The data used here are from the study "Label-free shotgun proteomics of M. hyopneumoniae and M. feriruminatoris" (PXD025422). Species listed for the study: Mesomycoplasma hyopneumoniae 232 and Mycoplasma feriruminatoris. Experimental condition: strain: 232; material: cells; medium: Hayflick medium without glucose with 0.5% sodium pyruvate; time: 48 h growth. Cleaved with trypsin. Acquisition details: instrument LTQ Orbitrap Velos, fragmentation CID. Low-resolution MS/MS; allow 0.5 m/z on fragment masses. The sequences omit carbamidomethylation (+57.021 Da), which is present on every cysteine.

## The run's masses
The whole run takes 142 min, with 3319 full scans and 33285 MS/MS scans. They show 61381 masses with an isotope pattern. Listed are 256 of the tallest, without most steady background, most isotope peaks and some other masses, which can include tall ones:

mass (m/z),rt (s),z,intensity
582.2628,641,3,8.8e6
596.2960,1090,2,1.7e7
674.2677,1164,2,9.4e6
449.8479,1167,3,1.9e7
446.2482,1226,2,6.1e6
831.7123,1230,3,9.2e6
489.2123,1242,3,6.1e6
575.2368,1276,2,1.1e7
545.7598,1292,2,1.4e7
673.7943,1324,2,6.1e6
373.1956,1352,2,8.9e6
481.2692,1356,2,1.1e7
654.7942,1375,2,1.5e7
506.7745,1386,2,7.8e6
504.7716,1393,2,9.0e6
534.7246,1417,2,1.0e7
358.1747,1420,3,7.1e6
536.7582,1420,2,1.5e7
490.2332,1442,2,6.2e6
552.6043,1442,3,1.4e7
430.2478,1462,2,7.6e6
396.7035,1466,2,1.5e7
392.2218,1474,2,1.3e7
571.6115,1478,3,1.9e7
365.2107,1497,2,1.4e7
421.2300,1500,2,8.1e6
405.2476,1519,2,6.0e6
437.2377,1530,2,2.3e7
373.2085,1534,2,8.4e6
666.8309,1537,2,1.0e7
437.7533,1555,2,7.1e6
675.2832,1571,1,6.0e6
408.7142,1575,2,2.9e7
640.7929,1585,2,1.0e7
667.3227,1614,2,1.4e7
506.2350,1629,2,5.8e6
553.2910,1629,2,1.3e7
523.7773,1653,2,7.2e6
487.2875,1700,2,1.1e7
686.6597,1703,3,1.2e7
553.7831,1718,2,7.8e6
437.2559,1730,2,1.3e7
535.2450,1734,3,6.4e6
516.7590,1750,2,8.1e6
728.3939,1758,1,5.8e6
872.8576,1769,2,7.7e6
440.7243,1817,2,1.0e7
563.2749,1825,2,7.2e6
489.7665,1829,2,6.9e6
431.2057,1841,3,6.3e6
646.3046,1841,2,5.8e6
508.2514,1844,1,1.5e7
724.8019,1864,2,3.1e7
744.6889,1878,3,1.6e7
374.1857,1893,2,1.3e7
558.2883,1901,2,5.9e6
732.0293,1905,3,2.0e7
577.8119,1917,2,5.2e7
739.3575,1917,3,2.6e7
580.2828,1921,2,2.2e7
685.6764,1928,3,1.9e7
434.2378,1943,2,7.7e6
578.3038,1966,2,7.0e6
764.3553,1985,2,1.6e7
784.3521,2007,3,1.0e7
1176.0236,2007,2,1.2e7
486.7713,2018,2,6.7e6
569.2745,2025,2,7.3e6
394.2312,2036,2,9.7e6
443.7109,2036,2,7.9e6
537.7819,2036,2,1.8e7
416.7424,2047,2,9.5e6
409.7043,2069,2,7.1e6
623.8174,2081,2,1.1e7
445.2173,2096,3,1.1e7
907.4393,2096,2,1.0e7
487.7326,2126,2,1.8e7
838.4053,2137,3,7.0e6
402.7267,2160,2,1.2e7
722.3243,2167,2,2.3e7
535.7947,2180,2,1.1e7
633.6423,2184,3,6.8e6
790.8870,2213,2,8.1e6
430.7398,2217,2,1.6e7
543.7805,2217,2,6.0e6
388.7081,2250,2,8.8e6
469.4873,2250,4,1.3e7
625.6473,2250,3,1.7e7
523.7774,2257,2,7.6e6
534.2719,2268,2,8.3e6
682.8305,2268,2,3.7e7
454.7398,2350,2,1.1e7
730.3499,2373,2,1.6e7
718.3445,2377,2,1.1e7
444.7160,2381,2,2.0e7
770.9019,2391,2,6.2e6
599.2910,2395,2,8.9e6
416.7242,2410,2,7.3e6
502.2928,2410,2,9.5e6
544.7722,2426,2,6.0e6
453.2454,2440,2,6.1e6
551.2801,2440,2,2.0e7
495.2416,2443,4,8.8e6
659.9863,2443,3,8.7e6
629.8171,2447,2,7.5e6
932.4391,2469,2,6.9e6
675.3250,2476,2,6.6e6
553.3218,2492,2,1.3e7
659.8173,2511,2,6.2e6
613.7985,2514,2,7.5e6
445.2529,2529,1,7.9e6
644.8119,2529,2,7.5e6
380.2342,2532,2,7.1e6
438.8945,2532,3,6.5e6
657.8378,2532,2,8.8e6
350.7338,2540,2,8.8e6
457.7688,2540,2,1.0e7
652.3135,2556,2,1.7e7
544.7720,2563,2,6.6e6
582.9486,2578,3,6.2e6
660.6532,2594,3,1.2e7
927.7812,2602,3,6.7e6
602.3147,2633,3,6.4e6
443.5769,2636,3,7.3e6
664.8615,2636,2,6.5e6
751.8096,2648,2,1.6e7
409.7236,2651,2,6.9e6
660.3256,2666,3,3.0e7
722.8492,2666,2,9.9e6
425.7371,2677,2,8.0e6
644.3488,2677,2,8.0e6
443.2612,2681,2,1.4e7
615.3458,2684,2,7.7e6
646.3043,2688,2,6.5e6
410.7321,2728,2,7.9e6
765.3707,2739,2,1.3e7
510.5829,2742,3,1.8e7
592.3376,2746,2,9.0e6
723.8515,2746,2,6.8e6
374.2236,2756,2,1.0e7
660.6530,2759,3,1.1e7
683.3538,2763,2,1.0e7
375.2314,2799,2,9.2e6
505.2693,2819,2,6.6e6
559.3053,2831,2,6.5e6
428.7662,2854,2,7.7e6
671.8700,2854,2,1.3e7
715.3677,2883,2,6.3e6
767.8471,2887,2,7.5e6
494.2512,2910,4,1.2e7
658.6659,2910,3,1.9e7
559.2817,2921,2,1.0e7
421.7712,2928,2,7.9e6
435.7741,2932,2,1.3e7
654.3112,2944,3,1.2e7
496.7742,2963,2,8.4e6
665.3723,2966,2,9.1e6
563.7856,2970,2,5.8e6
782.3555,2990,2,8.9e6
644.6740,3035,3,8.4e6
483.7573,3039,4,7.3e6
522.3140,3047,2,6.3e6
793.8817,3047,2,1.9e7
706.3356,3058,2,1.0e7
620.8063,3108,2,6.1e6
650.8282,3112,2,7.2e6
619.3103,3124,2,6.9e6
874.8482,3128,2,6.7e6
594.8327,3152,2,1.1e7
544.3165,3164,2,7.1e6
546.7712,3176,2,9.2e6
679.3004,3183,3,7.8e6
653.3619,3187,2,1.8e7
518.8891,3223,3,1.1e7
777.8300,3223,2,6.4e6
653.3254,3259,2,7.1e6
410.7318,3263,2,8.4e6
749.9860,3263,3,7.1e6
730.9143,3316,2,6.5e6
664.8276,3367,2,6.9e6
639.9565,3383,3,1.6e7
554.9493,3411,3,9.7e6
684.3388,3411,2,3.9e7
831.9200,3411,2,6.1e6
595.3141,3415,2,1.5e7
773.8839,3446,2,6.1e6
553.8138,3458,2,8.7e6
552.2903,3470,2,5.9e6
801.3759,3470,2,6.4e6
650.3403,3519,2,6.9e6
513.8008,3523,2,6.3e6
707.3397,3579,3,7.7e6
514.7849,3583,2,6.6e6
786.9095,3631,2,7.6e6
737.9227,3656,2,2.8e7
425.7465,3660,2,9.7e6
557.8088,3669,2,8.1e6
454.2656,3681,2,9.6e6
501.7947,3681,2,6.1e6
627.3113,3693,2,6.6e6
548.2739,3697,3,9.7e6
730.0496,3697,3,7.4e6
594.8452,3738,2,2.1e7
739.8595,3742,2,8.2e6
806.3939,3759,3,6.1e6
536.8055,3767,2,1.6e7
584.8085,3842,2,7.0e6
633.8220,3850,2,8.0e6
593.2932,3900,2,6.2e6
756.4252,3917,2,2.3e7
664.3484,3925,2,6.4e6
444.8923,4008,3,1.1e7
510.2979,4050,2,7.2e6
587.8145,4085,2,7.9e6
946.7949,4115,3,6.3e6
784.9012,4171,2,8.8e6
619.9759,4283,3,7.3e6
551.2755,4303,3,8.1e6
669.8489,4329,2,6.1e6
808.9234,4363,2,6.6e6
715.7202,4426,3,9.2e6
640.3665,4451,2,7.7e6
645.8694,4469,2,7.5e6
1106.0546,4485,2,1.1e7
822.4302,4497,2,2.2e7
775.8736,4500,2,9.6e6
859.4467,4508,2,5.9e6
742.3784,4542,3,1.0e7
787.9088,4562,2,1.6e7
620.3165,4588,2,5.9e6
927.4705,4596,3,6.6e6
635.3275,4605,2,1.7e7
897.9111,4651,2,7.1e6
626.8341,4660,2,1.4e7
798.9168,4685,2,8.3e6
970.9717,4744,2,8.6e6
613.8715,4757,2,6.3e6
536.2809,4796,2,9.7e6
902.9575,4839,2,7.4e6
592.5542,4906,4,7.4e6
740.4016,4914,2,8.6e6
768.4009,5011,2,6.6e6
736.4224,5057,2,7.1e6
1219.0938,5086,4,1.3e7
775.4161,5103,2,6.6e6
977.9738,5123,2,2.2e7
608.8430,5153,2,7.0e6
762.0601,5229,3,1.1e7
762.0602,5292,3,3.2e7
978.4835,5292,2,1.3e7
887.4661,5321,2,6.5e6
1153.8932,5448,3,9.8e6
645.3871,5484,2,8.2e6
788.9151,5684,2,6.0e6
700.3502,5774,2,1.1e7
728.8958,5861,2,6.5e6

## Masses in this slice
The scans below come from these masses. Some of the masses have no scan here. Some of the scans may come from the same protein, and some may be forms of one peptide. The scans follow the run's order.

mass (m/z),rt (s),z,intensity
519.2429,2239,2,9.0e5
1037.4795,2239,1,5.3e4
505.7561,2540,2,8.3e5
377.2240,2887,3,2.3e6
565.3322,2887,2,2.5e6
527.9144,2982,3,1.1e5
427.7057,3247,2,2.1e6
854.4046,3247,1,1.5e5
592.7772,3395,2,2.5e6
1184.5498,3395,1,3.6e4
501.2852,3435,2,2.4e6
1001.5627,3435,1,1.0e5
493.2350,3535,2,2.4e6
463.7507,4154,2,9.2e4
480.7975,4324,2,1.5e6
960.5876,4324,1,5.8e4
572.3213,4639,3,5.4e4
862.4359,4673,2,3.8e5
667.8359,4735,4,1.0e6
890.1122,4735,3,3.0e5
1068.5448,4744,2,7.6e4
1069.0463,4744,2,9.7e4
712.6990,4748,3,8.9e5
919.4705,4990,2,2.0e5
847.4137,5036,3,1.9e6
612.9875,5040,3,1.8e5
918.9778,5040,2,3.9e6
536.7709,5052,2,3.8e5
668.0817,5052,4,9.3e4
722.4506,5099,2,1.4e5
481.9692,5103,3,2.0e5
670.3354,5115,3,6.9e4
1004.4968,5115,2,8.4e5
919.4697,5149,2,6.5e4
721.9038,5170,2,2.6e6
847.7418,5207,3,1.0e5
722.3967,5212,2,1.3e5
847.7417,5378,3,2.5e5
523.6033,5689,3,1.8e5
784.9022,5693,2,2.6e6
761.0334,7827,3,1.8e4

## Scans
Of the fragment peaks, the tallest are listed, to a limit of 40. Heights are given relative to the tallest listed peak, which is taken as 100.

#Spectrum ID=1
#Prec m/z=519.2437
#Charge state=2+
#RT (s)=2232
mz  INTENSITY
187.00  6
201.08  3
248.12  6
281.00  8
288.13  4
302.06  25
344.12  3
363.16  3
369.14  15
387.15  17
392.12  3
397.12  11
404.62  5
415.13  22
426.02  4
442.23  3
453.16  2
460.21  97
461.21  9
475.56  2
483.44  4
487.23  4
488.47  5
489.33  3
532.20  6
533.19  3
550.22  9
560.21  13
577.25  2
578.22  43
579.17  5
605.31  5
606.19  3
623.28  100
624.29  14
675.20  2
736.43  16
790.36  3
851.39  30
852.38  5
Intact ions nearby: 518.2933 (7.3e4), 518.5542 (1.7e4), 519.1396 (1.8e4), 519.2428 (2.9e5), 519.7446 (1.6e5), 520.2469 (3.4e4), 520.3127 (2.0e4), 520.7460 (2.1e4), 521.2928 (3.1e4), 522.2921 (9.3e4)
Labelled peaks:
b2 187.00
y2 248.12
b3 302.06
y3 363.16
y6++ 369.14
a4 387.15
b4-H2O 397.12
b4 415.13
y4-H2O 442.23
y4 460.21
y4 isotope 461.21
a5 550.22
b5-H2O 560.21
b5 578.22
b5 isotope 579.17
y5-H2O 605.31
y5 623.28
y5 isotope 624.29
b6 675.20
y6 736.43
b7 790.36
y7 851.39
y7 isotope 852.38
Best hit: ADDLYPDTK
Conf.: very strong
Alternatives: none

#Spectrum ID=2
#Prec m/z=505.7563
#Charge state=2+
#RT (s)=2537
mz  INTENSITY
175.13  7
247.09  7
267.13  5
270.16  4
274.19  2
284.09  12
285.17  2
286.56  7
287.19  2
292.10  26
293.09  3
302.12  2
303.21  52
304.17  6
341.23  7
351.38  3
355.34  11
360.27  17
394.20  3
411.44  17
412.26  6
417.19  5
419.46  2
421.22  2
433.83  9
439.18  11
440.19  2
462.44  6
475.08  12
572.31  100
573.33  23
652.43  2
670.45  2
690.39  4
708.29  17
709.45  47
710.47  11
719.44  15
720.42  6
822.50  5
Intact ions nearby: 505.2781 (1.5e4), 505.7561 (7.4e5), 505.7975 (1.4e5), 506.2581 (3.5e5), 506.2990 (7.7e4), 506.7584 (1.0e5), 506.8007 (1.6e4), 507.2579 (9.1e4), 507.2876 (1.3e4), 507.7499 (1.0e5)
Labelled peaks:
y1 175.13
b3-H2O 274.19
y5++ 286.56
b3 292.10
y2 303.21
y6++ 360.27
b4-H2O 421.22
y7++ 433.83
b4 439.18
b4 isotope 440.19
y8++ 462.44
y4 475.08
y5 572.31
y5 isotope 573.33
b7-H2O 690.39
b7 708.29
y6 719.44
y6 isotope 720.42
Best hit: SGFFPGDKR
Conf.: very strong
Alternatives: none

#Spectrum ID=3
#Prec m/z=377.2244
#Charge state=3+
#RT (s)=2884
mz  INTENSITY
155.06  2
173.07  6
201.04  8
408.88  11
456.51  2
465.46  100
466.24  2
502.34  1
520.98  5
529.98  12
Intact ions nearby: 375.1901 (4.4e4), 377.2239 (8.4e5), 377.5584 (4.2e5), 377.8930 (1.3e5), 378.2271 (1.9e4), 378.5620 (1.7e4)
Labelled peaks:
a2 173.07
b2 201.04
y7++ 408.88
y8++ 465.46
y4 502.34
y9-H2O++ 520.98
y9++ 529.98
Best hit: AEISNLLNKK
Conf.: strong
Alternatives: none

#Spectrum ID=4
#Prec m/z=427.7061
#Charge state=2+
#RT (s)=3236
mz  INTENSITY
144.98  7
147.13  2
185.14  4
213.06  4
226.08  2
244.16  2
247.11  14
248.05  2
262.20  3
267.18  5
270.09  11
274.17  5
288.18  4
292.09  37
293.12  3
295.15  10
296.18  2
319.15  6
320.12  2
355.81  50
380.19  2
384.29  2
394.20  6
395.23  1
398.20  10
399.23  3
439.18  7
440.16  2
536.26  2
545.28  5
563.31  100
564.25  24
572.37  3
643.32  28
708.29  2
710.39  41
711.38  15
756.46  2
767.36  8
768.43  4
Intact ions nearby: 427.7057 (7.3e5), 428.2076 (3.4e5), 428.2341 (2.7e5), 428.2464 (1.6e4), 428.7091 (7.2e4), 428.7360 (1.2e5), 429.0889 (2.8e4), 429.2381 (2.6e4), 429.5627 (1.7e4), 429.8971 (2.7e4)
Against scan 2, this peptide measures about 156.10 Da lighter. Recurring here: scan 2's b3, b4 and b7. Moved by the same mass, divided by the ion's charge: scan 2's y2 to 147.13 (y1 here), y4 to 319.15 (y3 here), y6 to 563.31 (y5 here), y7++ to 355.81 (y6++ here), y8++ to 384.29 (y7++ here).
Labelled peaks:
b2 144.98
y1 147.13
y2-H2O 244.16
y2 262.20
b3-H2O 274.17
b3 292.09
y3 319.15
y6++ 355.81
y7++ 384.29
y4-H2O 398.20
b4 439.18
b4 isotope 440.16
b5 536.26
y5-H2O 545.28
y5 563.31
y5 isotope 564.25
b7 708.29
y6 710.39
y6 isotope 711.38
y7 767.36
y7 isotope 768.43
Best hit: SGFFPGDK
Conf.: very strong
Alternatives: none

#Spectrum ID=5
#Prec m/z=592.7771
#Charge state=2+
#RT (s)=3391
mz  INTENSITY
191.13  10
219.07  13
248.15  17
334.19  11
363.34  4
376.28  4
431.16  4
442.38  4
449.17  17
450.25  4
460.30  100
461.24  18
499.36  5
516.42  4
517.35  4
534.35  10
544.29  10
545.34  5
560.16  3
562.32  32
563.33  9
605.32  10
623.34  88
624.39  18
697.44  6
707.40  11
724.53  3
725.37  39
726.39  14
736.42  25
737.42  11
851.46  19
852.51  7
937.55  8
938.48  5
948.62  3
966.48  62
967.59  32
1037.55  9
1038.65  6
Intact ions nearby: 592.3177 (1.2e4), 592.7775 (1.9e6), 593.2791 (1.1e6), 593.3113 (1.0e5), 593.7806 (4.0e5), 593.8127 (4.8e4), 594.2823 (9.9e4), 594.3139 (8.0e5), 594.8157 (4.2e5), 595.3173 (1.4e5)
Compared with scan 1, the neutral mass is about 147.07 Da heavier. The peaks in common include that scan's y2, y3, y4, y5, y6 and y7. Shifted by that mass: scan 1's b2 to 334.19 (b3 here), b3 to 449.17 (b4 here), b4 to 562.32 (b5 here), b5 to 725.37 (b6 here), b7 to 937.55 (b8 here).
Labelled peaks:
a2 191.13
b2 219.07
y2 248.15
b3 334.19
y3 363.34
b4-H2O 431.16
y4-H2O 442.38
b4 449.17
b4 isotope 450.25
y4 460.30
y4 isotope 461.24
a5 534.35
b5-H2O 544.29
b5 562.32
b5 isotope 563.33
y5-H2O 605.32
y5 623.34
y5 isotope 624.39
a6 697.44
b6-H2O 707.40
b6 725.37
b6 isotope 726.39
y6 736.42
y6 isotope 737.42
y7 851.46
y7 isotope 852.51
b8 937.55
b8 isotope 938.48
y8-H2O 948.62
y8 966.48
y8 isotope 967.59
y9 1037.55
y9 isotope 1038.65
Best hit: FADDLYPDTK
Conf.: very strong
Alternatives: none

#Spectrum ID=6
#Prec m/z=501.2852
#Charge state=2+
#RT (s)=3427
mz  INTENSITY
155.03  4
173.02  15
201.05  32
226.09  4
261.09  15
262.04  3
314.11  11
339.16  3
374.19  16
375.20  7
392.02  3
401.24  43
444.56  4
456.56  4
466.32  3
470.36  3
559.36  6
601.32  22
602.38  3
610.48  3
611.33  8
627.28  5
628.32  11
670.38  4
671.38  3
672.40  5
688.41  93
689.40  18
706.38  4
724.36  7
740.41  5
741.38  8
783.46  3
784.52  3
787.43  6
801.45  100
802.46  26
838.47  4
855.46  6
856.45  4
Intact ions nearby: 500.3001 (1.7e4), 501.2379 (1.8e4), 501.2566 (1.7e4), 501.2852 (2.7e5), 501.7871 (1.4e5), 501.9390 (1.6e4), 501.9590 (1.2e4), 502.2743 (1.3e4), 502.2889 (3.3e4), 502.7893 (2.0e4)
Labelled peaks:
a2 173.02
b2 201.05
y2 261.09
b3 314.11
y3 374.19
b4 or y7++ 401.24
y4-NH3 470.36
y5 601.32
y5 isotope 602.38
b6-NH3 611.33
b6 628.32
y6-H2O 670.38
y6 688.41
y6 isotope 689.40
b7-NH3 724.36
b7 741.38
y7-H2O 783.46
y7-NH3 784.52
y7 801.45
y7 isotope 802.46
b8-NH3 838.47
b8 855.46
b8 isotope 856.45
Best hit: AEISNLLNK
Conf.: very strong
Alternatives: none

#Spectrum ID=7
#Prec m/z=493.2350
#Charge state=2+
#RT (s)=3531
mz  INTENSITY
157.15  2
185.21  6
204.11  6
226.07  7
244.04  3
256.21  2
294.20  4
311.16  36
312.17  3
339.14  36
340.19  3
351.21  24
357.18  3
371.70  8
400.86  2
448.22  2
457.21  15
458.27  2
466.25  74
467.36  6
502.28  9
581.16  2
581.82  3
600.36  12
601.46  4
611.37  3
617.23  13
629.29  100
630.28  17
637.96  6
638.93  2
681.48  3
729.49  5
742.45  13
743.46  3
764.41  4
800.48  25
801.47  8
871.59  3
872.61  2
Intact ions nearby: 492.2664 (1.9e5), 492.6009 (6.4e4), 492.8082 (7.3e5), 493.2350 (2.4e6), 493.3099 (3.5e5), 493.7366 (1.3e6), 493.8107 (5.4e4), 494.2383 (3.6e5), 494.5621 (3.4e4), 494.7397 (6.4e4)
Labelled peaks:
y2 204.11
b2-H2O 226.07
b2 244.04
b3-H2O 339.14
y3 351.21
b3 357.18
y6++ 371.70
y4-H2O 448.22
y4 466.25
y4 isotope 467.36
b4-H2O 502.28
y5-H2O 611.37
b5-H2O 617.23
y5 629.29
y5 isotope 630.28
y6 742.45
y6 isotope 743.46
b6-H2O 764.41
Best hit: ENIYDFGK
Conf.: very strong
Alternatives: none

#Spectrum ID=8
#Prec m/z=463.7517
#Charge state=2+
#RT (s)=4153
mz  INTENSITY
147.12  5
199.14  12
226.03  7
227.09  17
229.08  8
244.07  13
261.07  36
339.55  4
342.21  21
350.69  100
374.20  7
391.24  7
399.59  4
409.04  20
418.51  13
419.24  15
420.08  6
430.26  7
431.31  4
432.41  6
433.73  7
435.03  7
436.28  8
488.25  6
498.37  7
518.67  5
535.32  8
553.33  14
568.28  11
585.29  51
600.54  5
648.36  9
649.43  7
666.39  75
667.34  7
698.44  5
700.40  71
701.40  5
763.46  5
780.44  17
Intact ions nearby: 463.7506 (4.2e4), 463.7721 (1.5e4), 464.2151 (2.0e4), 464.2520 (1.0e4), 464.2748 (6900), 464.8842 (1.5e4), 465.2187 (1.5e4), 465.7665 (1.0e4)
Labelled peaks:
y1 147.12
b2 229.08
y2-NH3 244.07
y2 261.07
b3 342.21
y3 374.20
y4 488.25
b5-H2O 535.32
b5 553.33
y5-NH3 568.28
y5 585.29
b6-H2O 648.36
b6 666.39
b6 isotope 667.34
y6 698.44
b7-NH3 763.46
b7 780.44
Best hit: IDLPNINQ
Conf.: very strong
Alternatives: none

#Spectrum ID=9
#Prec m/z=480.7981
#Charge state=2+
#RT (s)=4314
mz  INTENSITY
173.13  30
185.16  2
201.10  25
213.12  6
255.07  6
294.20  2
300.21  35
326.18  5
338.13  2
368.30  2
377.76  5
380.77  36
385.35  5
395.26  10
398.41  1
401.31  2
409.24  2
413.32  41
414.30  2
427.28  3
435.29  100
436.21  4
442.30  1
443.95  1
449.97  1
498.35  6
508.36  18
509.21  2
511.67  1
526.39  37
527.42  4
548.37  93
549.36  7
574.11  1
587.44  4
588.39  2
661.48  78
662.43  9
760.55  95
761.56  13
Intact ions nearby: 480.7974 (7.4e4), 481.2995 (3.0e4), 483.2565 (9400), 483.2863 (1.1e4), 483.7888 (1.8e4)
Labelled peaks:
a2 173.13
b2 201.10
b3 300.21
y6++ 380.77
a4 385.35
b4-H2O 395.26
b4 413.32
b4 isotope 414.30
y3 435.29
y3 isotope 436.21
a5 498.35
b5-H2O 508.36
b5-H2O isotope 509.21
b5 526.39
b5 isotope 527.42
y4 548.37
y4 isotope 549.36
y5 661.48
y5 isotope 662.43
y6 760.55
y6 isotope 761.56
Best hit: SIVLIPYR
Conf.: very strong
Alternatives: none

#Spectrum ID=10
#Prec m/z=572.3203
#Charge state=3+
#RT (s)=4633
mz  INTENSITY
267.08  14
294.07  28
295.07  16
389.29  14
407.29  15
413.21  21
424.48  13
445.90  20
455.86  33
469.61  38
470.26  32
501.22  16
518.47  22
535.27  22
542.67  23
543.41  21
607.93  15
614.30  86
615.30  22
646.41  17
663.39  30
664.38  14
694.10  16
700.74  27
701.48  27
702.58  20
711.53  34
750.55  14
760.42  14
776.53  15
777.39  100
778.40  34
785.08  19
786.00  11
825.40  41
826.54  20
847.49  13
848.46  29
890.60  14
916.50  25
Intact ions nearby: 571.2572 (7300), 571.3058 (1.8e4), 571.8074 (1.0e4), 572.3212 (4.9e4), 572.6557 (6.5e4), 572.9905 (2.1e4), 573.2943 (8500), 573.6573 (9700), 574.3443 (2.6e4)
Labelled peaks:
y2 294.07
y6++ or y3-H2O 389.29
y3 407.29
b8++ 413.21
y7++ 445.90
b9++ 469.61
b5 501.22
y4 535.27
y10++ 607.93
b6 614.30
b6 isotope 615.30
y5 663.39
y5 isotope 664.38
b13++ 711.53
y6 777.39
y6 isotope 778.40
b14++ 785.08
b8 825.40
b8 isotope 826.54
y7 890.60
Best hit: GSKIDLPNINQQIFK
Conf.: very strong
Alternatives: none

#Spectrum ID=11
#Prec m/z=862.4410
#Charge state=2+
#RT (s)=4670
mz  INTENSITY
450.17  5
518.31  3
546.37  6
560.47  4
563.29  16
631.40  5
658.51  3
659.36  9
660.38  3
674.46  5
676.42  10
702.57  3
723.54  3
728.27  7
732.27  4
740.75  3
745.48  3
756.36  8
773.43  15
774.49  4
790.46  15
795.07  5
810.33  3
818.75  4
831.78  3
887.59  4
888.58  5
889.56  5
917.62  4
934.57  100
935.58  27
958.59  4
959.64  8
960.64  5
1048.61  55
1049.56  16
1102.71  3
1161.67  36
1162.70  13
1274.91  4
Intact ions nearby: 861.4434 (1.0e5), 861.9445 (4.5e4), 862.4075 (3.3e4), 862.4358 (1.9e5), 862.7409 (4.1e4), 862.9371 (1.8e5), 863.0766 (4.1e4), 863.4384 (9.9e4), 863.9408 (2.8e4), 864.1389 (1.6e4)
Labelled peaks:
b4 450.17
b5-NH3 546.37
y5 560.47
b5 563.29
b6-H2O 658.51
b6-NH3 659.36
b6-NH3 isotope 660.38
y6 674.46
b6 676.42
y13++ 723.54
b7-NH3 773.43
b7-NH3 isotope 774.49
b7 790.46
b8 887.59
y8-NH3 917.62
y8 934.57
y8 isotope 935.58
y9 1048.61
y9 isotope 1049.56
y10 1161.67
y10 isotope 1162.70
y11 1274.91
Best hit: DYGNILNPYNTQLAK
Conf.: very strong
Alternatives: none

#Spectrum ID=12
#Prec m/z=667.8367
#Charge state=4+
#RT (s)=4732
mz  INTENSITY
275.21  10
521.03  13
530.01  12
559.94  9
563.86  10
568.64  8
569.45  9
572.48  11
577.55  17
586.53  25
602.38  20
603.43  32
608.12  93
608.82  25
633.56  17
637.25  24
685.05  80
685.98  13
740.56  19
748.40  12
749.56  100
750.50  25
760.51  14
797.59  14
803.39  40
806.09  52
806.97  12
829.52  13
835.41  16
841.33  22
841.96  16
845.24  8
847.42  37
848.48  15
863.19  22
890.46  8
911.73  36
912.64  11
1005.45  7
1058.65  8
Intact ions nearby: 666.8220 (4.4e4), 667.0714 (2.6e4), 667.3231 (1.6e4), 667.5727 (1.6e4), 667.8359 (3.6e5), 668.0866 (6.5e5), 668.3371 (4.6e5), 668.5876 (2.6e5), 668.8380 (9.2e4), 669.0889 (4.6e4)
Labelled peaks:
y2 275.21
b9++ 530.01
y11++ 559.94
b10++ 586.53
y12++ 603.43
y17+++ 608.12
y18+++ 637.25
y13++ 685.05
y14-H2O++ 740.56
y7 748.40
y14++ 749.56
b6 760.51
y22+++ 803.39
y15++ 806.09
b7-H2O 829.52
b7 847.42
b7 isotope 848.48
y16++ 863.19
y9 890.46
y17++ 911.73
y10 1005.45
b9 1058.65
Best hit: FNDRLNSPNLEYSLDAASASLDKK
Conf.: very strong
Alternatives: none

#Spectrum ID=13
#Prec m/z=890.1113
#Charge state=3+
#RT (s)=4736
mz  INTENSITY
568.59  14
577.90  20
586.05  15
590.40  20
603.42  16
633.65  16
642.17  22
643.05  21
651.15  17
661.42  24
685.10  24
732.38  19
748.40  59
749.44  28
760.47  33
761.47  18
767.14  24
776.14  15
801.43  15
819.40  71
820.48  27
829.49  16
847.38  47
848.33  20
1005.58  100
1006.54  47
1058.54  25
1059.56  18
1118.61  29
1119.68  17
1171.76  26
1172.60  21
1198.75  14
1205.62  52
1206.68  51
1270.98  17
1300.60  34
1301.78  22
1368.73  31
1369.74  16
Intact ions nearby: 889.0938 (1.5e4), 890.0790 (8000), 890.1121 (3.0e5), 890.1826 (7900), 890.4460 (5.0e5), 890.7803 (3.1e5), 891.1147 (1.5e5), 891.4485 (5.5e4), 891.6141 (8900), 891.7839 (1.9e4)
The same neutral mass as scan 12, at another charge and at about the same time. Recurring here: that scan's b6, b7, b9, y7, y10, y12++ and y13++.
Labelled peaks:
y5 590.40
y12++ 603.42
b11++ 651.15
y6 661.42
y13++ 685.10
b12++ or a6 732.38
y7 748.40
b6 760.47
b6 isotope 761.47
b13++ 776.14
y8-H2O 801.43
y8 819.40
y8 isotope 820.48
b7-H2O 829.49
b7 847.38
b7 isotope 848.33
y10 1005.58
y10 isotope 1006.54
b9 1058.54
b9 isotope 1059.56
y11 1118.61
y11 isotope 1119.68
b10 1171.76
b10 isotope 1172.60
y12 1205.62
b11 1300.60
b11 isotope 1301.78
y13 1368.73
y13 isotope 1369.74
Best hit: FNDRLNSPNLEYSLDAASASLDKK
Conf.: very strong
Alternatives: none

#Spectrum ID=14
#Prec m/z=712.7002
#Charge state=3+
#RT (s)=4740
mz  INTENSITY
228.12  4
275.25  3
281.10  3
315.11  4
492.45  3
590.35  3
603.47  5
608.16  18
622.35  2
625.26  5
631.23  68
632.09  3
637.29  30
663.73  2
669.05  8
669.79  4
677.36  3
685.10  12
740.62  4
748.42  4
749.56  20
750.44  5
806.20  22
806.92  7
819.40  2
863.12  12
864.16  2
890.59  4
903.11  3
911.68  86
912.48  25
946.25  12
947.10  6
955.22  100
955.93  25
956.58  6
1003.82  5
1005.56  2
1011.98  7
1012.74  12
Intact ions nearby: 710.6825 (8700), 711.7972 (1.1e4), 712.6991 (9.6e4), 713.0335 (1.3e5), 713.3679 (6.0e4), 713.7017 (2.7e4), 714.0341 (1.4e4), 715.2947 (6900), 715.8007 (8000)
Against scan 13, the neutral mass is about 532.23 Da lighter. The peaks in common include scan 13's y5, y7, y8, y10, y12++ and y13++. Shifted by that mass: that scan's b6 to 228.12 (b2 here), b7 to 315.11 (b3 here).
Labelled peaks:
b2 228.12
y2 275.25
b3 315.11
y5 590.35
y12++ 603.47
y17+++ 608.16
b6-NH3 622.35
y18-H2O+++ 631.23
y18+++ 637.29
y19-H2O+++ 669.05
y13++ 685.10
y7 748.42
y14++ 749.56
y15++ 806.20
y8 819.40
y16++ 863.12
y9 890.59
y17++ 911.68
y18-H2O++ 946.25
y18++ 955.22
y10 1005.56
y19++ 1011.98
Best hit: LNSPNLEYSLDAASASLDKK
Conf.: very strong
Alternatives: none

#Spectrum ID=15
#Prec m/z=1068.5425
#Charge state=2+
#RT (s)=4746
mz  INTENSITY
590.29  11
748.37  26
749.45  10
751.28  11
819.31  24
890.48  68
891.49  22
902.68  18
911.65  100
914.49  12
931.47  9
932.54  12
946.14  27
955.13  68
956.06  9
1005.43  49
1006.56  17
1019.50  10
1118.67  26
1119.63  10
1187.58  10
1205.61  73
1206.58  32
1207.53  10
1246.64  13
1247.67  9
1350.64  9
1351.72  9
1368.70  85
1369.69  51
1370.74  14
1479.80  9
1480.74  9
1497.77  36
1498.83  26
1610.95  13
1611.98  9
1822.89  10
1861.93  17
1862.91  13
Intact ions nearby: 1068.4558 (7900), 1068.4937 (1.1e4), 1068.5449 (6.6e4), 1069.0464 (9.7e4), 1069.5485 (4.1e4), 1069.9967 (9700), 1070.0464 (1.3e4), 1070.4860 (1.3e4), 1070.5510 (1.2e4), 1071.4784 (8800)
The same neutral mass as scan 14, at another charge and at about the same time. Shared peaks include scan 14's y5, y7, y8, y9, y10, y17++ and y18++.
Labelled peaks:
y5 590.29
y7 748.37
y7 isotope 749.45
b7-NH3 751.28
y8 819.31
y9 890.48
y9 isotope 891.49
y17-H2O++ 902.68
y17++ 911.65
b8-NH3 914.49
b8 931.47
y18-H2O++ 946.14
y18++ 955.13
y10 1005.43
y10 isotope 1006.56
y11 1118.67
y11 isotope 1119.63
y12-H2O 1187.58
y12 1205.61
y12 isotope 1206.58
b11 1246.64
b11 isotope 1247.67
y13-H2O 1350.64
y13 1368.70
y13 isotope 1369.69
y14-H2O 1479.80
y14 1497.77
y14 isotope 1498.83
y15 1610.95
y15 isotope 1611.98
b18 1861.93
b18 isotope 1862.91
Best hit: LNSPNLEYSLDAASASLDKK
Conf.: very strong
Alternatives: none

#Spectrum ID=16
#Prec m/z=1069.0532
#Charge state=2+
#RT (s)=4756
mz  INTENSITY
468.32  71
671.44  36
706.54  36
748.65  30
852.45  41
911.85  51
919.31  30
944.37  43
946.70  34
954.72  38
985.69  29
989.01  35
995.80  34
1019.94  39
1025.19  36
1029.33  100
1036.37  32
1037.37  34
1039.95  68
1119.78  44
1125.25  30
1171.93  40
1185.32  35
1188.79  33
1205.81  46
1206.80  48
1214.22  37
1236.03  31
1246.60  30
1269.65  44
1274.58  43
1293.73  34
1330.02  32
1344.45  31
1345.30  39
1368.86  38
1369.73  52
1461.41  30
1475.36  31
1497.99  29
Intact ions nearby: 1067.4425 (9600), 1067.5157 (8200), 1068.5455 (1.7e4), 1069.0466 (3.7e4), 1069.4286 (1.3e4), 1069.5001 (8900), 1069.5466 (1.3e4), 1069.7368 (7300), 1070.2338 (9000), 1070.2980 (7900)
Labelled peaks:
y7 748.65
y12 1205.81
b11 1246.60
y13 1368.86
y14 1497.99
Best hit: LNSPNLEYSLDAASASLDKK picked at isotope +1
Conf.: strong
Alternatives: none

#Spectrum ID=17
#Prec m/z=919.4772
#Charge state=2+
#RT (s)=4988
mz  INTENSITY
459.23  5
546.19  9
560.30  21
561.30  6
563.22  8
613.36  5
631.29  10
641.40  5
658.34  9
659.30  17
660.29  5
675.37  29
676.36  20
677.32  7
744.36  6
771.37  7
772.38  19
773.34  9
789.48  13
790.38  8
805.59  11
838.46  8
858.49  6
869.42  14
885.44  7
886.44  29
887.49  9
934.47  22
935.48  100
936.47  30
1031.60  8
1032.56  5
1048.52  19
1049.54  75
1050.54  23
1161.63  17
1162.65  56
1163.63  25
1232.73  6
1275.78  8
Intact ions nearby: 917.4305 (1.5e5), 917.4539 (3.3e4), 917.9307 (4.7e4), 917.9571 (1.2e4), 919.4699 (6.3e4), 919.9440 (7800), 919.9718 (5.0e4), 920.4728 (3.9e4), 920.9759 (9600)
Against scan 11, this peptide measures about 114.07 Da heavier. Shared peaks include scan 11's y5. Moved by the same mass: that scan's y9 to 1162.65 (y10 here), y10 to 1275.78 (y11 here).
Labelled peaks:
y4 459.23
b5-NH3 546.19
y5 560.30
y5 isotope 561.30
b5 563.22
b6-H2O or y6-NH3 658.34
b6-NH3 659.30
b6-NH3 isotope 660.29
y6 675.37
b6 676.36
b6 isotope 677.32
b7-H2O 771.37
b7-NH3 772.38
b7-NH3 isotope 773.34
b7 789.48
b7 isotope 790.38
y14++ 805.59
y7 838.46
b8-H2O 885.44
b8-NH3 886.44
b8-NH3 isotope 887.49
y8 935.48
y8 isotope 936.47
y9-H2O 1031.60
y9 1049.54
y9 isotope 1050.54
y10 1162.65
b10 1163.63
y11 1275.78
Best hit: LDYGNILNPYN[Deamidated]TQLAK
Conf.: strong
Alternatives: LDYGNILNPYNTQ[Deamidated]LAK - very weak

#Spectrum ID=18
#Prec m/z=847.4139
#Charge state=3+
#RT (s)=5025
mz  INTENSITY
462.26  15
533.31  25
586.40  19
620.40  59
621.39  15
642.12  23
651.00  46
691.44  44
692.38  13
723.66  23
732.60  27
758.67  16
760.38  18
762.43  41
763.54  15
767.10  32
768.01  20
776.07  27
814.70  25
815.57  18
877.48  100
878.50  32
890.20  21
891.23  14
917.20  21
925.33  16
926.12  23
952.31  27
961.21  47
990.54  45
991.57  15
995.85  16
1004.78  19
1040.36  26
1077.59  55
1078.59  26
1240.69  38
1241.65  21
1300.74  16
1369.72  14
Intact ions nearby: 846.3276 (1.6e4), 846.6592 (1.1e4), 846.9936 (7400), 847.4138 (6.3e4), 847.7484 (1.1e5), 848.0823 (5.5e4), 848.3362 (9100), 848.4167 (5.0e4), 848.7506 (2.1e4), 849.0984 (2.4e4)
Compared with scan 13, this peptide measures about 128.09 Da lighter. The peaks in common include that scan's b6, b11, b11++ and b13++. Moved by the same mass: scan 13's y5 to 462.26 (y4 here), y7 to 620.40 (y6 here), y8 to 691.44 (y7 here), y10 to 877.48 (y9 here), y11 to 990.54 (y10 here).
Labelled peaks:
y4 462.26
y5 or b4 533.31
b10++ 586.40
y6 620.40
y6 isotope 621.39
b11++ 651.00
y7 691.44
y7 isotope 692.38
b12++ 732.60
b6 760.38
y8 762.43
y8 isotope 763.54
b13-H2O++ 767.10
b13++ 776.07
y9 877.48
y9 isotope 878.50
b15++ 890.20
b16++ 925.33
b17++ 961.21
y10 990.54
y10 isotope 991.57
y19++ or b18++ 1004.78
b19++ 1040.36
y11 1077.59
y11 isotope 1078.59
y12 1240.69
y12 isotope 1241.65
b11 1300.74
y13 1369.72
Best hit: FNDRLNSPNLEYSLDAASASLDK
Conf.: very strong
Alternatives: none

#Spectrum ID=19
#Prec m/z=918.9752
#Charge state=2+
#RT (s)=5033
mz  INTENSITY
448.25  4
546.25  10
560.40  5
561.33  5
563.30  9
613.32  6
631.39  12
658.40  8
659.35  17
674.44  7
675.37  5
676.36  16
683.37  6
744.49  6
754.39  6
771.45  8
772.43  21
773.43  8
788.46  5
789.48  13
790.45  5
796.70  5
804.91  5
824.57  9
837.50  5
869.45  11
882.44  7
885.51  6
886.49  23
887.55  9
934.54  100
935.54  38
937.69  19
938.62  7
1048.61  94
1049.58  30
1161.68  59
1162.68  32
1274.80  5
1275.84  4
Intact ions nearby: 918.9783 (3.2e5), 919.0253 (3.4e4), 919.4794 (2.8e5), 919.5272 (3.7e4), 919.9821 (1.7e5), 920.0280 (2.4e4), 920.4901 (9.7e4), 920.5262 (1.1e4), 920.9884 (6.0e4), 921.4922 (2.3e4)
Compared with scan 17, the neutral mass is about 1.00 Da lighter. Shared peaks include that scan's b5, b6, b7 and y5.
Labelled peaks:
b5-NH3 546.25
y5 560.40
b5 563.30
b6-H2O 658.40
b6-NH3 659.35
y6 674.44
b6 676.36
b7-H2O 771.45
b7-NH3 772.43
b7-NH3 isotope 773.43
b7 789.48
b7 isotope 790.45
y14++ 804.91
y7 837.50
b8-H2O 885.51
b8-NH3 886.49
b8-NH3 isotope 887.55
y8 934.54
y8 isotope 935.54
y9 1048.61
y9 isotope 1049.58
y10 1161.68
y10 isotope 1162.68
y11 1274.80
y11 isotope 1275.84
Best hit: LDYGNILNPYNTQLAK
Conf.: very strong
Alternatives: none

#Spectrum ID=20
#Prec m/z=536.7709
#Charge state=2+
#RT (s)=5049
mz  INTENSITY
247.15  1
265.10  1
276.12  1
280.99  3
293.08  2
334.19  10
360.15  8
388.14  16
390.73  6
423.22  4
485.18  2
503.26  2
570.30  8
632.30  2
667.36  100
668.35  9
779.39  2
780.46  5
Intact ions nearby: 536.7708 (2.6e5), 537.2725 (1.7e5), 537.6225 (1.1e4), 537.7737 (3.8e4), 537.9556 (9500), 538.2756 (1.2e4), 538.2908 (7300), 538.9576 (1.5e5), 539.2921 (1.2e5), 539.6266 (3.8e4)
Labelled peaks:
a2 265.10
y2 276.12
b2 293.08
y5++ 334.19
b3-H2O 388.14
y6++ 390.73
y3 423.22
b4-H2O 485.18
b4 503.26
y4 570.30
b5-H2O 632.30
y5 667.36
y5 isotope 668.35
b6-H2O 779.39
y6 780.46
Best hit: EYLPFFEK
Conf.: very strong
Alternatives: none

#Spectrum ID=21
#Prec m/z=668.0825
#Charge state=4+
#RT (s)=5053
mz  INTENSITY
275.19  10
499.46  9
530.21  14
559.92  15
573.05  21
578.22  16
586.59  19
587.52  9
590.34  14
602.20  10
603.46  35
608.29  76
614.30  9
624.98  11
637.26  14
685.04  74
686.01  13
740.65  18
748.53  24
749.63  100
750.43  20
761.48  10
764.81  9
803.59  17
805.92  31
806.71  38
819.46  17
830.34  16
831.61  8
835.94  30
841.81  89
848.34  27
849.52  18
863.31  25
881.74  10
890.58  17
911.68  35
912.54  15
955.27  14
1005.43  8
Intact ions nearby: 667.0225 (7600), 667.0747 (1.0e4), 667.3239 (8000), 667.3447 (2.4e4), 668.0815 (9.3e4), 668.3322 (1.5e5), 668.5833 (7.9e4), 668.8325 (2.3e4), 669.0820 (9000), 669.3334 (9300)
Labelled peaks:
y2 275.19
b9++ 530.21
y11++ 559.92
y5 590.34
y12++ 603.46
y17+++ 608.29
y18+++ 637.26
y13++ 685.04
y7 748.53
y14++ 749.63
b6 761.48
y15++ 805.92
y8 819.46
b7-H2O 830.34
y23+++ or b23+++ 841.81
b7 848.34
b7 isotope 849.52
y16++ 863.31
y9 or b15++ 890.58
y17++ 911.68
y18++ 955.27
y10 or b18++ 1005.43
Best hit: FN[Deamidated]DRLNSPNLEYSLDAASASLDKK
Conf.: weak
Alternatives: FNDRLN[Deamidated]SPNLEYSLDAASASLDKK - weak

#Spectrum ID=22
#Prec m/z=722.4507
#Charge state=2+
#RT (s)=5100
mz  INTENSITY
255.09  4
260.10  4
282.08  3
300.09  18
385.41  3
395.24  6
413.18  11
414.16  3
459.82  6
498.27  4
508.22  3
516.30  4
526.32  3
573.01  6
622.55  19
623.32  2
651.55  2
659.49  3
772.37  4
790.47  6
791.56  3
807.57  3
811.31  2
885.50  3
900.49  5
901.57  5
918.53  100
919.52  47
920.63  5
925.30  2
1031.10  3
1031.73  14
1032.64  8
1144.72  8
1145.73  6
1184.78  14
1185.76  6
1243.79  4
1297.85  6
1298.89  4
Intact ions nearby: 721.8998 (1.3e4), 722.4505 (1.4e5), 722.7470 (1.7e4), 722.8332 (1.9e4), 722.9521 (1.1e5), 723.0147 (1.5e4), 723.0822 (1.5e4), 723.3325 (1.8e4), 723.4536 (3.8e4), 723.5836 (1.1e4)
Against scan 9, the neutral mass is about 483.31 Da heavier. Recurring here: scan 9's b3, b4 and b5. Shifted by that mass, divided by the ion's charge: that scan's y3 to 918.53 (y7 here), y4 to 1031.73 (y8 here), y5 to 1144.72 (y9 here), y6 to 1243.79 (y10 here), y6++ to 622.55 (y10++ here).
Labelled peaks:
y2 260.10
b3-H2O 282.08
b3 300.09
a4 385.41
b4-H2O 395.24
b4 413.18
b4 isotope 414.16
y7++ 459.82
a5 498.27
b5-H2O 508.22
y8++ 516.30
b5 526.32
y9++ 573.01
y10++ 622.55
y7-H2O 900.49
y7 918.53
y7 isotope 919.52
y8 1031.73
y8 isotope 1032.64
y9 1144.72
y9 isotope 1145.73
b10 1184.78
b10 isotope 1185.76
y10 1243.79
b11 1297.85
b11 isotope 1298.89
Best hit: SIVLIPYRLEIK
Conf.: very strong
Alternatives: none

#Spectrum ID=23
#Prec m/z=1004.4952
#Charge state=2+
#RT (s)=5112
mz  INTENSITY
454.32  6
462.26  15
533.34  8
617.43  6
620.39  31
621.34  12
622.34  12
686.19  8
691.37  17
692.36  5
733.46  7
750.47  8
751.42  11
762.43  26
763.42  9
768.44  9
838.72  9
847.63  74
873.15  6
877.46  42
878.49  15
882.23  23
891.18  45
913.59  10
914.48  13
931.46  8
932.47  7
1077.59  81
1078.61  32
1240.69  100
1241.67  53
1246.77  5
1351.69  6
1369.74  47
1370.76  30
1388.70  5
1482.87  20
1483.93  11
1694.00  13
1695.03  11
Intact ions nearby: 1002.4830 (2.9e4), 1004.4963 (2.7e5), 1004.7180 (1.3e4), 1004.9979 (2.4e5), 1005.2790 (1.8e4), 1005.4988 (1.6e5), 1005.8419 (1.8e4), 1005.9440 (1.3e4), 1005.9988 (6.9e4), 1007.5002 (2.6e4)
Compared with scan 15, this peptide measures about 128.09 Da lighter. Recurring here: that scan's b8 and b11. Moved by the same mass: scan 15's y5 to 462.26 (y4 here), y7 to 620.39 (y6 here), y8 to 691.37 (y7 here), y9 to 762.43 (y8 here), y10 to 877.46 (y9 here).
Labelled peaks:
y4 462.26
y5 533.34
y6 620.39
b6-NH3 622.34
y7 691.37
y7 isotope 692.36
b7-H2O 750.47
b7-NH3 751.42
y8 762.43
y8 isotope 763.42
b7 768.44
y16-H2O++ 838.72
y16++ 847.63
y9 877.46
y9 isotope 878.49
y17-H2O++ 882.23
y17++ 891.18
b8-H2O 913.59
b8-NH3 914.48
b8 931.46
y11 1077.59
y11 isotope 1078.61
y12 1240.69
y12 isotope 1241.67
b11 1246.77
y13-H2O 1351.69
y13 1369.74
y13 isotope 1370.76
b13 1388.70
y14 1482.87
y14 isotope 1483.93
y16 1694.00
y16 isotope 1695.03
Best hit: LNSPNLEYSLDAASASLDK
Conf.: very strong
Alternatives: none

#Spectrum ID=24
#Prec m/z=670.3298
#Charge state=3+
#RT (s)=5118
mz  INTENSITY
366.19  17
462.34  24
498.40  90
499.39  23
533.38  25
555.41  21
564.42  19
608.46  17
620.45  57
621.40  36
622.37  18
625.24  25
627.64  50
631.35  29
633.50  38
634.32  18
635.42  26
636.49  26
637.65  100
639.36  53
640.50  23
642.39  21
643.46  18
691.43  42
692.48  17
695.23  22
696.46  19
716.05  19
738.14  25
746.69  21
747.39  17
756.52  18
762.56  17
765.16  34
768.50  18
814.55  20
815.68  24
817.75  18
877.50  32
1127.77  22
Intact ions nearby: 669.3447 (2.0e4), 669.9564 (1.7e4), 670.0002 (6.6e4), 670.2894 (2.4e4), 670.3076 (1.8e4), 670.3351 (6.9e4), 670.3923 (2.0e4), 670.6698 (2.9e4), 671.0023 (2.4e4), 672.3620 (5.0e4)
Labelled peaks:
y4 462.34
y5 533.38
y6 620.45
b6 639.36
b6 isotope 640.50
y7 691.43
y7 isotope 692.48
b13++ 695.23
y8 762.56
b15-H2O++ 765.16
b7 768.50
b16++ 817.75
y9 877.50
Best hit: LNSPNLEYSLDAASASLDK picked at isotope +1
Conf.: very weak
Alternatives: LN[Deamidated]SPNLEYSLDAASASLDK - very weak; LNSPN[Deamidated]LEYSLDAASASLDK - very weak

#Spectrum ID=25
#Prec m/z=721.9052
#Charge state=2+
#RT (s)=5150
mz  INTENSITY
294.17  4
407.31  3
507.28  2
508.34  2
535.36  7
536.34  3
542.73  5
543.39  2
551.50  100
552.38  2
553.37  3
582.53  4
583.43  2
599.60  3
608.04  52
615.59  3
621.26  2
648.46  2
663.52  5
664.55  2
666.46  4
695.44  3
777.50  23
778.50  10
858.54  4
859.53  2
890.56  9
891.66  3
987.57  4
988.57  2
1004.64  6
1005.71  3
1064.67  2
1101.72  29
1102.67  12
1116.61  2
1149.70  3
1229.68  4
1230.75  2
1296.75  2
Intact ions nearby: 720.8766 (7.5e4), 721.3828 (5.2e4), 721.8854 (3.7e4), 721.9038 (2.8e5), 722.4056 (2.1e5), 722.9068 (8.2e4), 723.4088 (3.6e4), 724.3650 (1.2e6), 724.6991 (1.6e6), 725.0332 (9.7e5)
Against scan 10, this peptide measures about 272.14 Da lighter. The peaks in common include scan 10's y2, y3, y5, y6, y7 and y10++. Moved by the same mass: scan 10's b8 to 553.37 (b5 here).
Labelled peaks:
y2 294.17
y3 407.31
y9++ 551.50
b5 553.37
y10++ 608.04
b6-H2O 648.46
y5 663.52
y5 isotope 664.55
b6 666.46
y6 777.50
y6 isotope 778.50
y7 890.56
y8-NH3 987.57
y8-NH3 isotope 988.57
y8 1004.64
y8 isotope 1005.71
y9 1101.72
y9 isotope 1102.67
b10 1149.70
b11 1296.75
Best hit: IDLPNINQQIFK
Conf.: very strong
Alternatives: none

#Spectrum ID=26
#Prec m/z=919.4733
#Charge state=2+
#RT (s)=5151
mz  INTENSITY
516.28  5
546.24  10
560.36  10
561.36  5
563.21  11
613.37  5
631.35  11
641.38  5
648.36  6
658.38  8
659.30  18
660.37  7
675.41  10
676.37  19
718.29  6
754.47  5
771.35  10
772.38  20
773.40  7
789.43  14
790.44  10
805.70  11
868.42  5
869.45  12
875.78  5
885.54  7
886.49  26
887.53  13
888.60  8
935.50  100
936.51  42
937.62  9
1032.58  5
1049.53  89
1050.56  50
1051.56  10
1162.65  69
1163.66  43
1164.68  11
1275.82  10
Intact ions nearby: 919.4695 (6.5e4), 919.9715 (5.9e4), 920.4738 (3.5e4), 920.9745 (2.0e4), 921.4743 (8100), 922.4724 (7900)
The same precursor as scan 17, but 3 min later. Recurring here: scan 17's b7, y5, y6, y8, y9, y10, y11 and y14++.
Labelled peaks:
y9-H2O++ 516.28
b5-NH3 546.24
y5 560.36
b5 563.21
a6 648.36
b6-H2O or y6-NH3 658.38
b6-NH3 659.30
b6-NH3 isotope 660.37
y6 675.41
b6 676.37
b7-H2O 771.35
b7-NH3 772.38
b7-NH3 isotope 773.40
b7 789.43
y14++ 805.70
b8-H2O 885.54
b8-NH3 886.49
b8-NH3 isotope 887.53
y8 935.50
y8 isotope 936.51
y9-NH3 1032.58
y9 1049.53
y9 isotope 1050.56
y10 1162.65
y11 1275.82
Best hit: LDYGNILNPYN[Deamidated]TQLAK
Conf.: weak
Alternatives: LDYGNILNPYNTQ[Deamidated]LAK - very weak

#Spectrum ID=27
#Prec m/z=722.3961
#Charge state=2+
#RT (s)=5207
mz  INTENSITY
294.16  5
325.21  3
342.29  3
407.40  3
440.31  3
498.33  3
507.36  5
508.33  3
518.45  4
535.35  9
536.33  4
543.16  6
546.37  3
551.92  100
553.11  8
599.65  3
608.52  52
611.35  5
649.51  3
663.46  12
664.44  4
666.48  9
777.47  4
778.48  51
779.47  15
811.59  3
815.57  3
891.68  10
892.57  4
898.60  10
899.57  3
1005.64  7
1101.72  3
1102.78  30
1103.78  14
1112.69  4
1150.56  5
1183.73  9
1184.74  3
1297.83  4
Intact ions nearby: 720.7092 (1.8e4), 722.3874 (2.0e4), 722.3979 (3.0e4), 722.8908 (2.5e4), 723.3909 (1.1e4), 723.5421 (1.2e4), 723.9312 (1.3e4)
Relative to scan 25, this peptide measures about 0.98 Da heavier. Recurring here: scan 25's b6, y2, y3, y5, y9++ and y10++.
Labelled peaks:
y2 294.16
b3 342.29
y3 407.40
y4-NH3 518.45
y4 or b5-H2O 535.35
y9++ 551.92
y10++ 608.52
b6-NH3 649.51
y5 663.46
y5 isotope 664.44
b6 666.48
y6 778.48
y6 isotope 779.47
y7 891.68
y8 1005.64
y9 1102.78
y9 isotope 1103.78
b10 1150.56
b11 1297.83
Best hit: IDLPNIN[Deamidated]QQIFK
Conf.: weak
Alternatives: IDLPNINQ[Deamidated]QIFK - very weak; IDLPNINQQ[Deamidated]IFK - very weak

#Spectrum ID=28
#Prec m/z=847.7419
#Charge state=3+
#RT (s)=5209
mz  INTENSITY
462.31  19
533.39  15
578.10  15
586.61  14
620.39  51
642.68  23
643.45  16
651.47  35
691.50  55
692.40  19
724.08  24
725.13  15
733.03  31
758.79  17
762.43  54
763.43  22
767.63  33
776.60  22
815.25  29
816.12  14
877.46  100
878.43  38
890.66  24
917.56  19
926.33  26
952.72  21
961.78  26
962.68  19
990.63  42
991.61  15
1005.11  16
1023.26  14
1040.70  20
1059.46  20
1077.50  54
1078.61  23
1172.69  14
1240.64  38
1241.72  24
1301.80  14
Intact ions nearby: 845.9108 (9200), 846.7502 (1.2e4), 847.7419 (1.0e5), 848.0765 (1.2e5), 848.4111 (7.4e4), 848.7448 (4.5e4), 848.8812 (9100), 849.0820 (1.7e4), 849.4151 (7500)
Labelled peaks:
y4 462.31
y5 533.39
y6 620.39
b11++ 651.47
y7 691.50
y7 isotope 692.40
b12-H2O++ 724.08
b12++ 733.03
y8 762.43
y8 isotope 763.43
b13-H2O++ 767.63
b13++ 776.60
y9 877.46
y9 isotope 878.43
b15++ 890.66
b16++ 926.33
b17-H2O++ 952.72
b17++ 961.78
y10 990.63
y10 isotope 991.61
b19++ 1040.70
b9 1059.46
y11 1077.50
y11 isotope 1078.61
b10 1172.69
y12 1240.64
y12 isotope 1241.72
Best hit: FN[Deamidated]DRLNSPNLEYSLDAASASLDK
Conf.: weak
Alternatives: FNDRLNSPN[Deamidated]LEYSLDAASASLDK - very weak; FNDRLN[Deamidated]SPNLEYSLDAASASLDK - very weak

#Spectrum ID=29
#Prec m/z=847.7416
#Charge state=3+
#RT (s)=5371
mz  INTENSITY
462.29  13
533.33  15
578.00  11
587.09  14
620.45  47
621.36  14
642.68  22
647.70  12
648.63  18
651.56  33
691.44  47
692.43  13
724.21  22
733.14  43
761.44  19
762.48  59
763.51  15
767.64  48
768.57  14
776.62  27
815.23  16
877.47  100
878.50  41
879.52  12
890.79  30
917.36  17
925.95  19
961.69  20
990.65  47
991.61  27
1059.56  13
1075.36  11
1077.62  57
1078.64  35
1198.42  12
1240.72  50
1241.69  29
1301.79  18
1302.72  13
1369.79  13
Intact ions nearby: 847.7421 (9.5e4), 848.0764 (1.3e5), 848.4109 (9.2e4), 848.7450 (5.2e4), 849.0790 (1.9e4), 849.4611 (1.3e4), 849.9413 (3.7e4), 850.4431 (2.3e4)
Labelled peaks:
y4 462.29
y5 or b4 533.33
b10++ 587.09
y6 620.45
y6 isotope 621.36
b11++ 651.56
y7 691.44
y7 isotope 692.43
b12++ 733.14
b6 761.44
y8 762.48
y8 isotope 763.51
b13-H2O++ 767.64
b13++ 776.62
y9 877.47
y9 isotope 878.50
b15++ or y17++ 890.79
b16++ 925.95
b17++ 961.69
y10 990.65
y10 isotope 991.61
b9 1059.56
y11 1077.62
y11 isotope 1078.64
b22++ 1198.42
y12 1240.72
y12 isotope 1241.69
b11 1301.79
b11 isotope 1302.72
y13 1369.79
Best hit: FNDRLN[Deamidated]SPNLEYSLDAASASLDK
Conf.: weak
Alternatives: FN[Deamidated]DRLNSPNLEYSLDAASASLDK - weak; FNDRLNSPN[Deamidated]LEYSLDAASASLDK - very weak

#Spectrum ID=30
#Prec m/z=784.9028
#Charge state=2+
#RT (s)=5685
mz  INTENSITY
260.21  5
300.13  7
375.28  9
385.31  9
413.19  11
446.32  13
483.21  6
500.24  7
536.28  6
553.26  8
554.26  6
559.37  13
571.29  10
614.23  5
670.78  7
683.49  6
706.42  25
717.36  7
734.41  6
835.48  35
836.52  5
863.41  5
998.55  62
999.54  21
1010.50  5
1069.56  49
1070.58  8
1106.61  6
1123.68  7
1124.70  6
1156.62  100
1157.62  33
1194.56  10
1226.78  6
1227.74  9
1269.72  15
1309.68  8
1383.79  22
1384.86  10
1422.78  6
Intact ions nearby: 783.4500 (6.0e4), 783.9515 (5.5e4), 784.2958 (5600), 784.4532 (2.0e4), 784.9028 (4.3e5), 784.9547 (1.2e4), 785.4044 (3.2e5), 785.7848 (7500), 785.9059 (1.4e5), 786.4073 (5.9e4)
Labelled peaks:
y2 260.21
b3 300.13
y3 375.28
a4 385.31
b4 413.19
y4 446.32
b5-NH3 483.21
b5 500.24
b6-H2O 553.26
y5 559.37
b6 571.29
y12-H2O++ 683.49
y6 706.42
b7-NH3 717.36
b7 734.41
y7 835.48
y7 isotope 836.52
b8 863.41
y8 998.55
y8 isotope 999.54
b9 1010.50
y9 1069.56
y9 isotope 1070.58
b10-NH3 1106.61
b10 1123.68
b10 isotope 1124.70
y10 1156.62
y10 isotope 1157.62
b11 1194.56
y11 1269.72
b12 1309.68
y12 1383.79
y12 isotope 1384.86
b13 1422.78
Best hit: GQNLSAYEFLADIK
Conf.: very strong
Alternatives: none

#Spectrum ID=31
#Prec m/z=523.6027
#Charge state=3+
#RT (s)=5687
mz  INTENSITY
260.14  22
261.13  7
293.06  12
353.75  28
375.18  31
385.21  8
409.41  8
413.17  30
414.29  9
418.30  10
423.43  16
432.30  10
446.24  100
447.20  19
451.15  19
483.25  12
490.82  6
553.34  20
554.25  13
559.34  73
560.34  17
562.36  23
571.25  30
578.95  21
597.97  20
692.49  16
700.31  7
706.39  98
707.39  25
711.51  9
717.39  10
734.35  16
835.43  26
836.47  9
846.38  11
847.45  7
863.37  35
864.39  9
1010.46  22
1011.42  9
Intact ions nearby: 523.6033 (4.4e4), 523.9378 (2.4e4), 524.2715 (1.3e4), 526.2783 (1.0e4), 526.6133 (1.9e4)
The same neutral mass as scan 30, in a different charge state and at about the same time. Recurring here: that scan's b8, b9, y2, y3, y4, y5, y6 and y7.
Labelled peaks:
y2 260.14
y6++ 353.75
y3 375.18
a4 385.21
y7-H2O++ 409.41
b4 413.17
b4 isotope 414.29
y7++ 418.30
b8++ 432.30
y4 446.24
y4 isotope 447.20
b5-NH3 483.25
y8-H2O++ 490.82
b10-H2O++ or b6-H2O 553.34
y5 559.34
y5 isotope 560.34
b10++ 562.36
b6 571.25
y10++ 578.95
b11++ 597.97
y12++ 692.49
y6 706.39
y6 isotope 707.39
b7 734.35
y7 835.43
y7 isotope 836.47
b8-NH3 846.38
b8-NH3 isotope 847.45
b8 863.37
b8 isotope 864.39
b9 1010.46
b9 isotope 1011.42
Best hit: GQNLSAYEFLADIK
Conf.: very strong
Alternatives: none

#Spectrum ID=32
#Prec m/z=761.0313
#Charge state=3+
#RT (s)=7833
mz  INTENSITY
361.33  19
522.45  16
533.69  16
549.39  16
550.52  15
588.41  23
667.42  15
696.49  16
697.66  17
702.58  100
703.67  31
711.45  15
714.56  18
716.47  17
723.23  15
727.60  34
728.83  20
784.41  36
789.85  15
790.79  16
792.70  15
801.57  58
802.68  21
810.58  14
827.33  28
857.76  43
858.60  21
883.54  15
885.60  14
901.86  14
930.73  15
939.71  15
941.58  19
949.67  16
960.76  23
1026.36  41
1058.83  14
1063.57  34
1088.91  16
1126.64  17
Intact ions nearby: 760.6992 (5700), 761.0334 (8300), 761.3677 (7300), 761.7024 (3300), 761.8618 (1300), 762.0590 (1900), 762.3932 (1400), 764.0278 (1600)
Labelled peaks:
y3 361.33
y5 588.41
y6 702.58
y6 isotope 703.67
y12++ 727.60
y13++ 784.41
b13++ 789.85
y7 801.57
y7 isotope 802.68
b7 827.33
y14++ 857.76
b8 941.58
b16++ 960.76
y17++ 1026.36
b18-H2O++ 1058.83
y9 1063.57
Best hit: DNSSYFLNFEDFVNNLTLK picked at isotope +1
Conf.: weak
Alternatives: DNSSYFLN[Deamidated]FEDFVNNLTLK - very weak; DNSSYFLNFEDFVN[Deamidated]NLTLK - very weak

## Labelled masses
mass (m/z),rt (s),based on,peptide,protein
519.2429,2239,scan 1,ADDLYPDTK,P97
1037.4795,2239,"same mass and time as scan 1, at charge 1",ADDLYPDTK,P97
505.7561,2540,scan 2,SGFFPGDKR,P97
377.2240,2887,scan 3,AEISNLLNKK,P97
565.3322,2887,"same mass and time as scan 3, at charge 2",AEISNLLNKK,P97
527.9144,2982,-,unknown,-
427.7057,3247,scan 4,SGFFPGDK,P97
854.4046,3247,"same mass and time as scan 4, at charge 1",SGFFPGDK,P97
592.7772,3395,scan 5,FADDLYPDTK,P97
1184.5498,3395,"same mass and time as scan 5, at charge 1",FADDLYPDTK,P97
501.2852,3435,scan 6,AEISNLLNK,P97
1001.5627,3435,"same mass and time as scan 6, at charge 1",AEISNLLNK,P97
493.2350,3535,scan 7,ENIYDFGK,P97
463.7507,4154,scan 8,IDLPNINQ,P97
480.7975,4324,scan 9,SIVLIPYR,P97
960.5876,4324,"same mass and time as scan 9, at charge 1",SIVLIPYR,P97
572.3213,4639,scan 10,GSKIDLPNINQQIFK,P97
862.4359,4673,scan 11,DYGNILNPYNTQLAK,P97
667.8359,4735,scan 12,FNDRLNSPNLEYSLDAASASLDKK,P97
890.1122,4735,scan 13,FNDRLNSPNLEYSLDAASASLDKK,P97
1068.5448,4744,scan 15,LNSPNLEYSLDAASASLDKK,P97
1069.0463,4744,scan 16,LNSPNLEYSLDAASASLDKK picked at isotope +1,P97
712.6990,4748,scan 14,LNSPNLEYSLDAASASLDKK,P97
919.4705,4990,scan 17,LDYGNILNPYN[Deamidated]TQLAK (site uncertain),P97
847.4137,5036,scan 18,FNDRLNSPNLEYSLDAASASLDK,P97
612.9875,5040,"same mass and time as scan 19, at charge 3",LDYGNILNPYNTQLAK,P97
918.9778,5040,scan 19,LDYGNILNPYNTQLAK,P97
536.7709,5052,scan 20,EYLPFFEK,P97
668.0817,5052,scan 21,FN[Deamidated]DRLNSPNLEYSLDAASASLDKK (site uncertain),P97
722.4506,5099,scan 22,SIVLIPYRLEIK,P97
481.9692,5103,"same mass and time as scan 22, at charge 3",SIVLIPYRLEIK,P97
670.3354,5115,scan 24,LNSPNLEYSLDAASASLDK picked at isotope +1 (uncertain),P97
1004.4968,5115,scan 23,LNSPNLEYSLDAASASLDK,P97
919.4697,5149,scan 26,LDYGNILNPYN[Deamidated]TQLAK (site uncertain),P97
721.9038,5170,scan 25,IDLPNINQQIFK,P97
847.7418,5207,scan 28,FN[Deamidated]DRLNSPNLEYSLDAASASLDK (site uncertain),P97
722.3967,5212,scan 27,IDLPNIN[Deamidated]QQIFK (site uncertain),P97
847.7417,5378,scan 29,FNDRLN[Deamidated]SPNLEYSLDAASASLDK (site uncertain),P97
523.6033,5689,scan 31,GQNLSAYEFLADIK,P97
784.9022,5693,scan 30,GQNLSAYEFLADIK,P97
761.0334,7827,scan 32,DNSSYFLNFEDFVNNLTLK picked at isotope +1 (modification uncertain),P97

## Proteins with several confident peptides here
- Scans 1, 2, 3, 4, 5, 6, 7, 8, 9, 10, 11, 12, 13, 14, 15, 16, 17, 18, 19, 20, 21, 22, 23, 24, 25, 26, 27, 28, 29, 30, 31 and 32: 21 peptides of Protein p97 cilium adhesin (P97, Q601L9, Mesomycoplasma hyopneumoniae). These scans cover residues 316-334, 345-367, 373-390, 395-418, 421-432, 436-445, 463-477, 479-486 and 494-509 of its 1108 residues.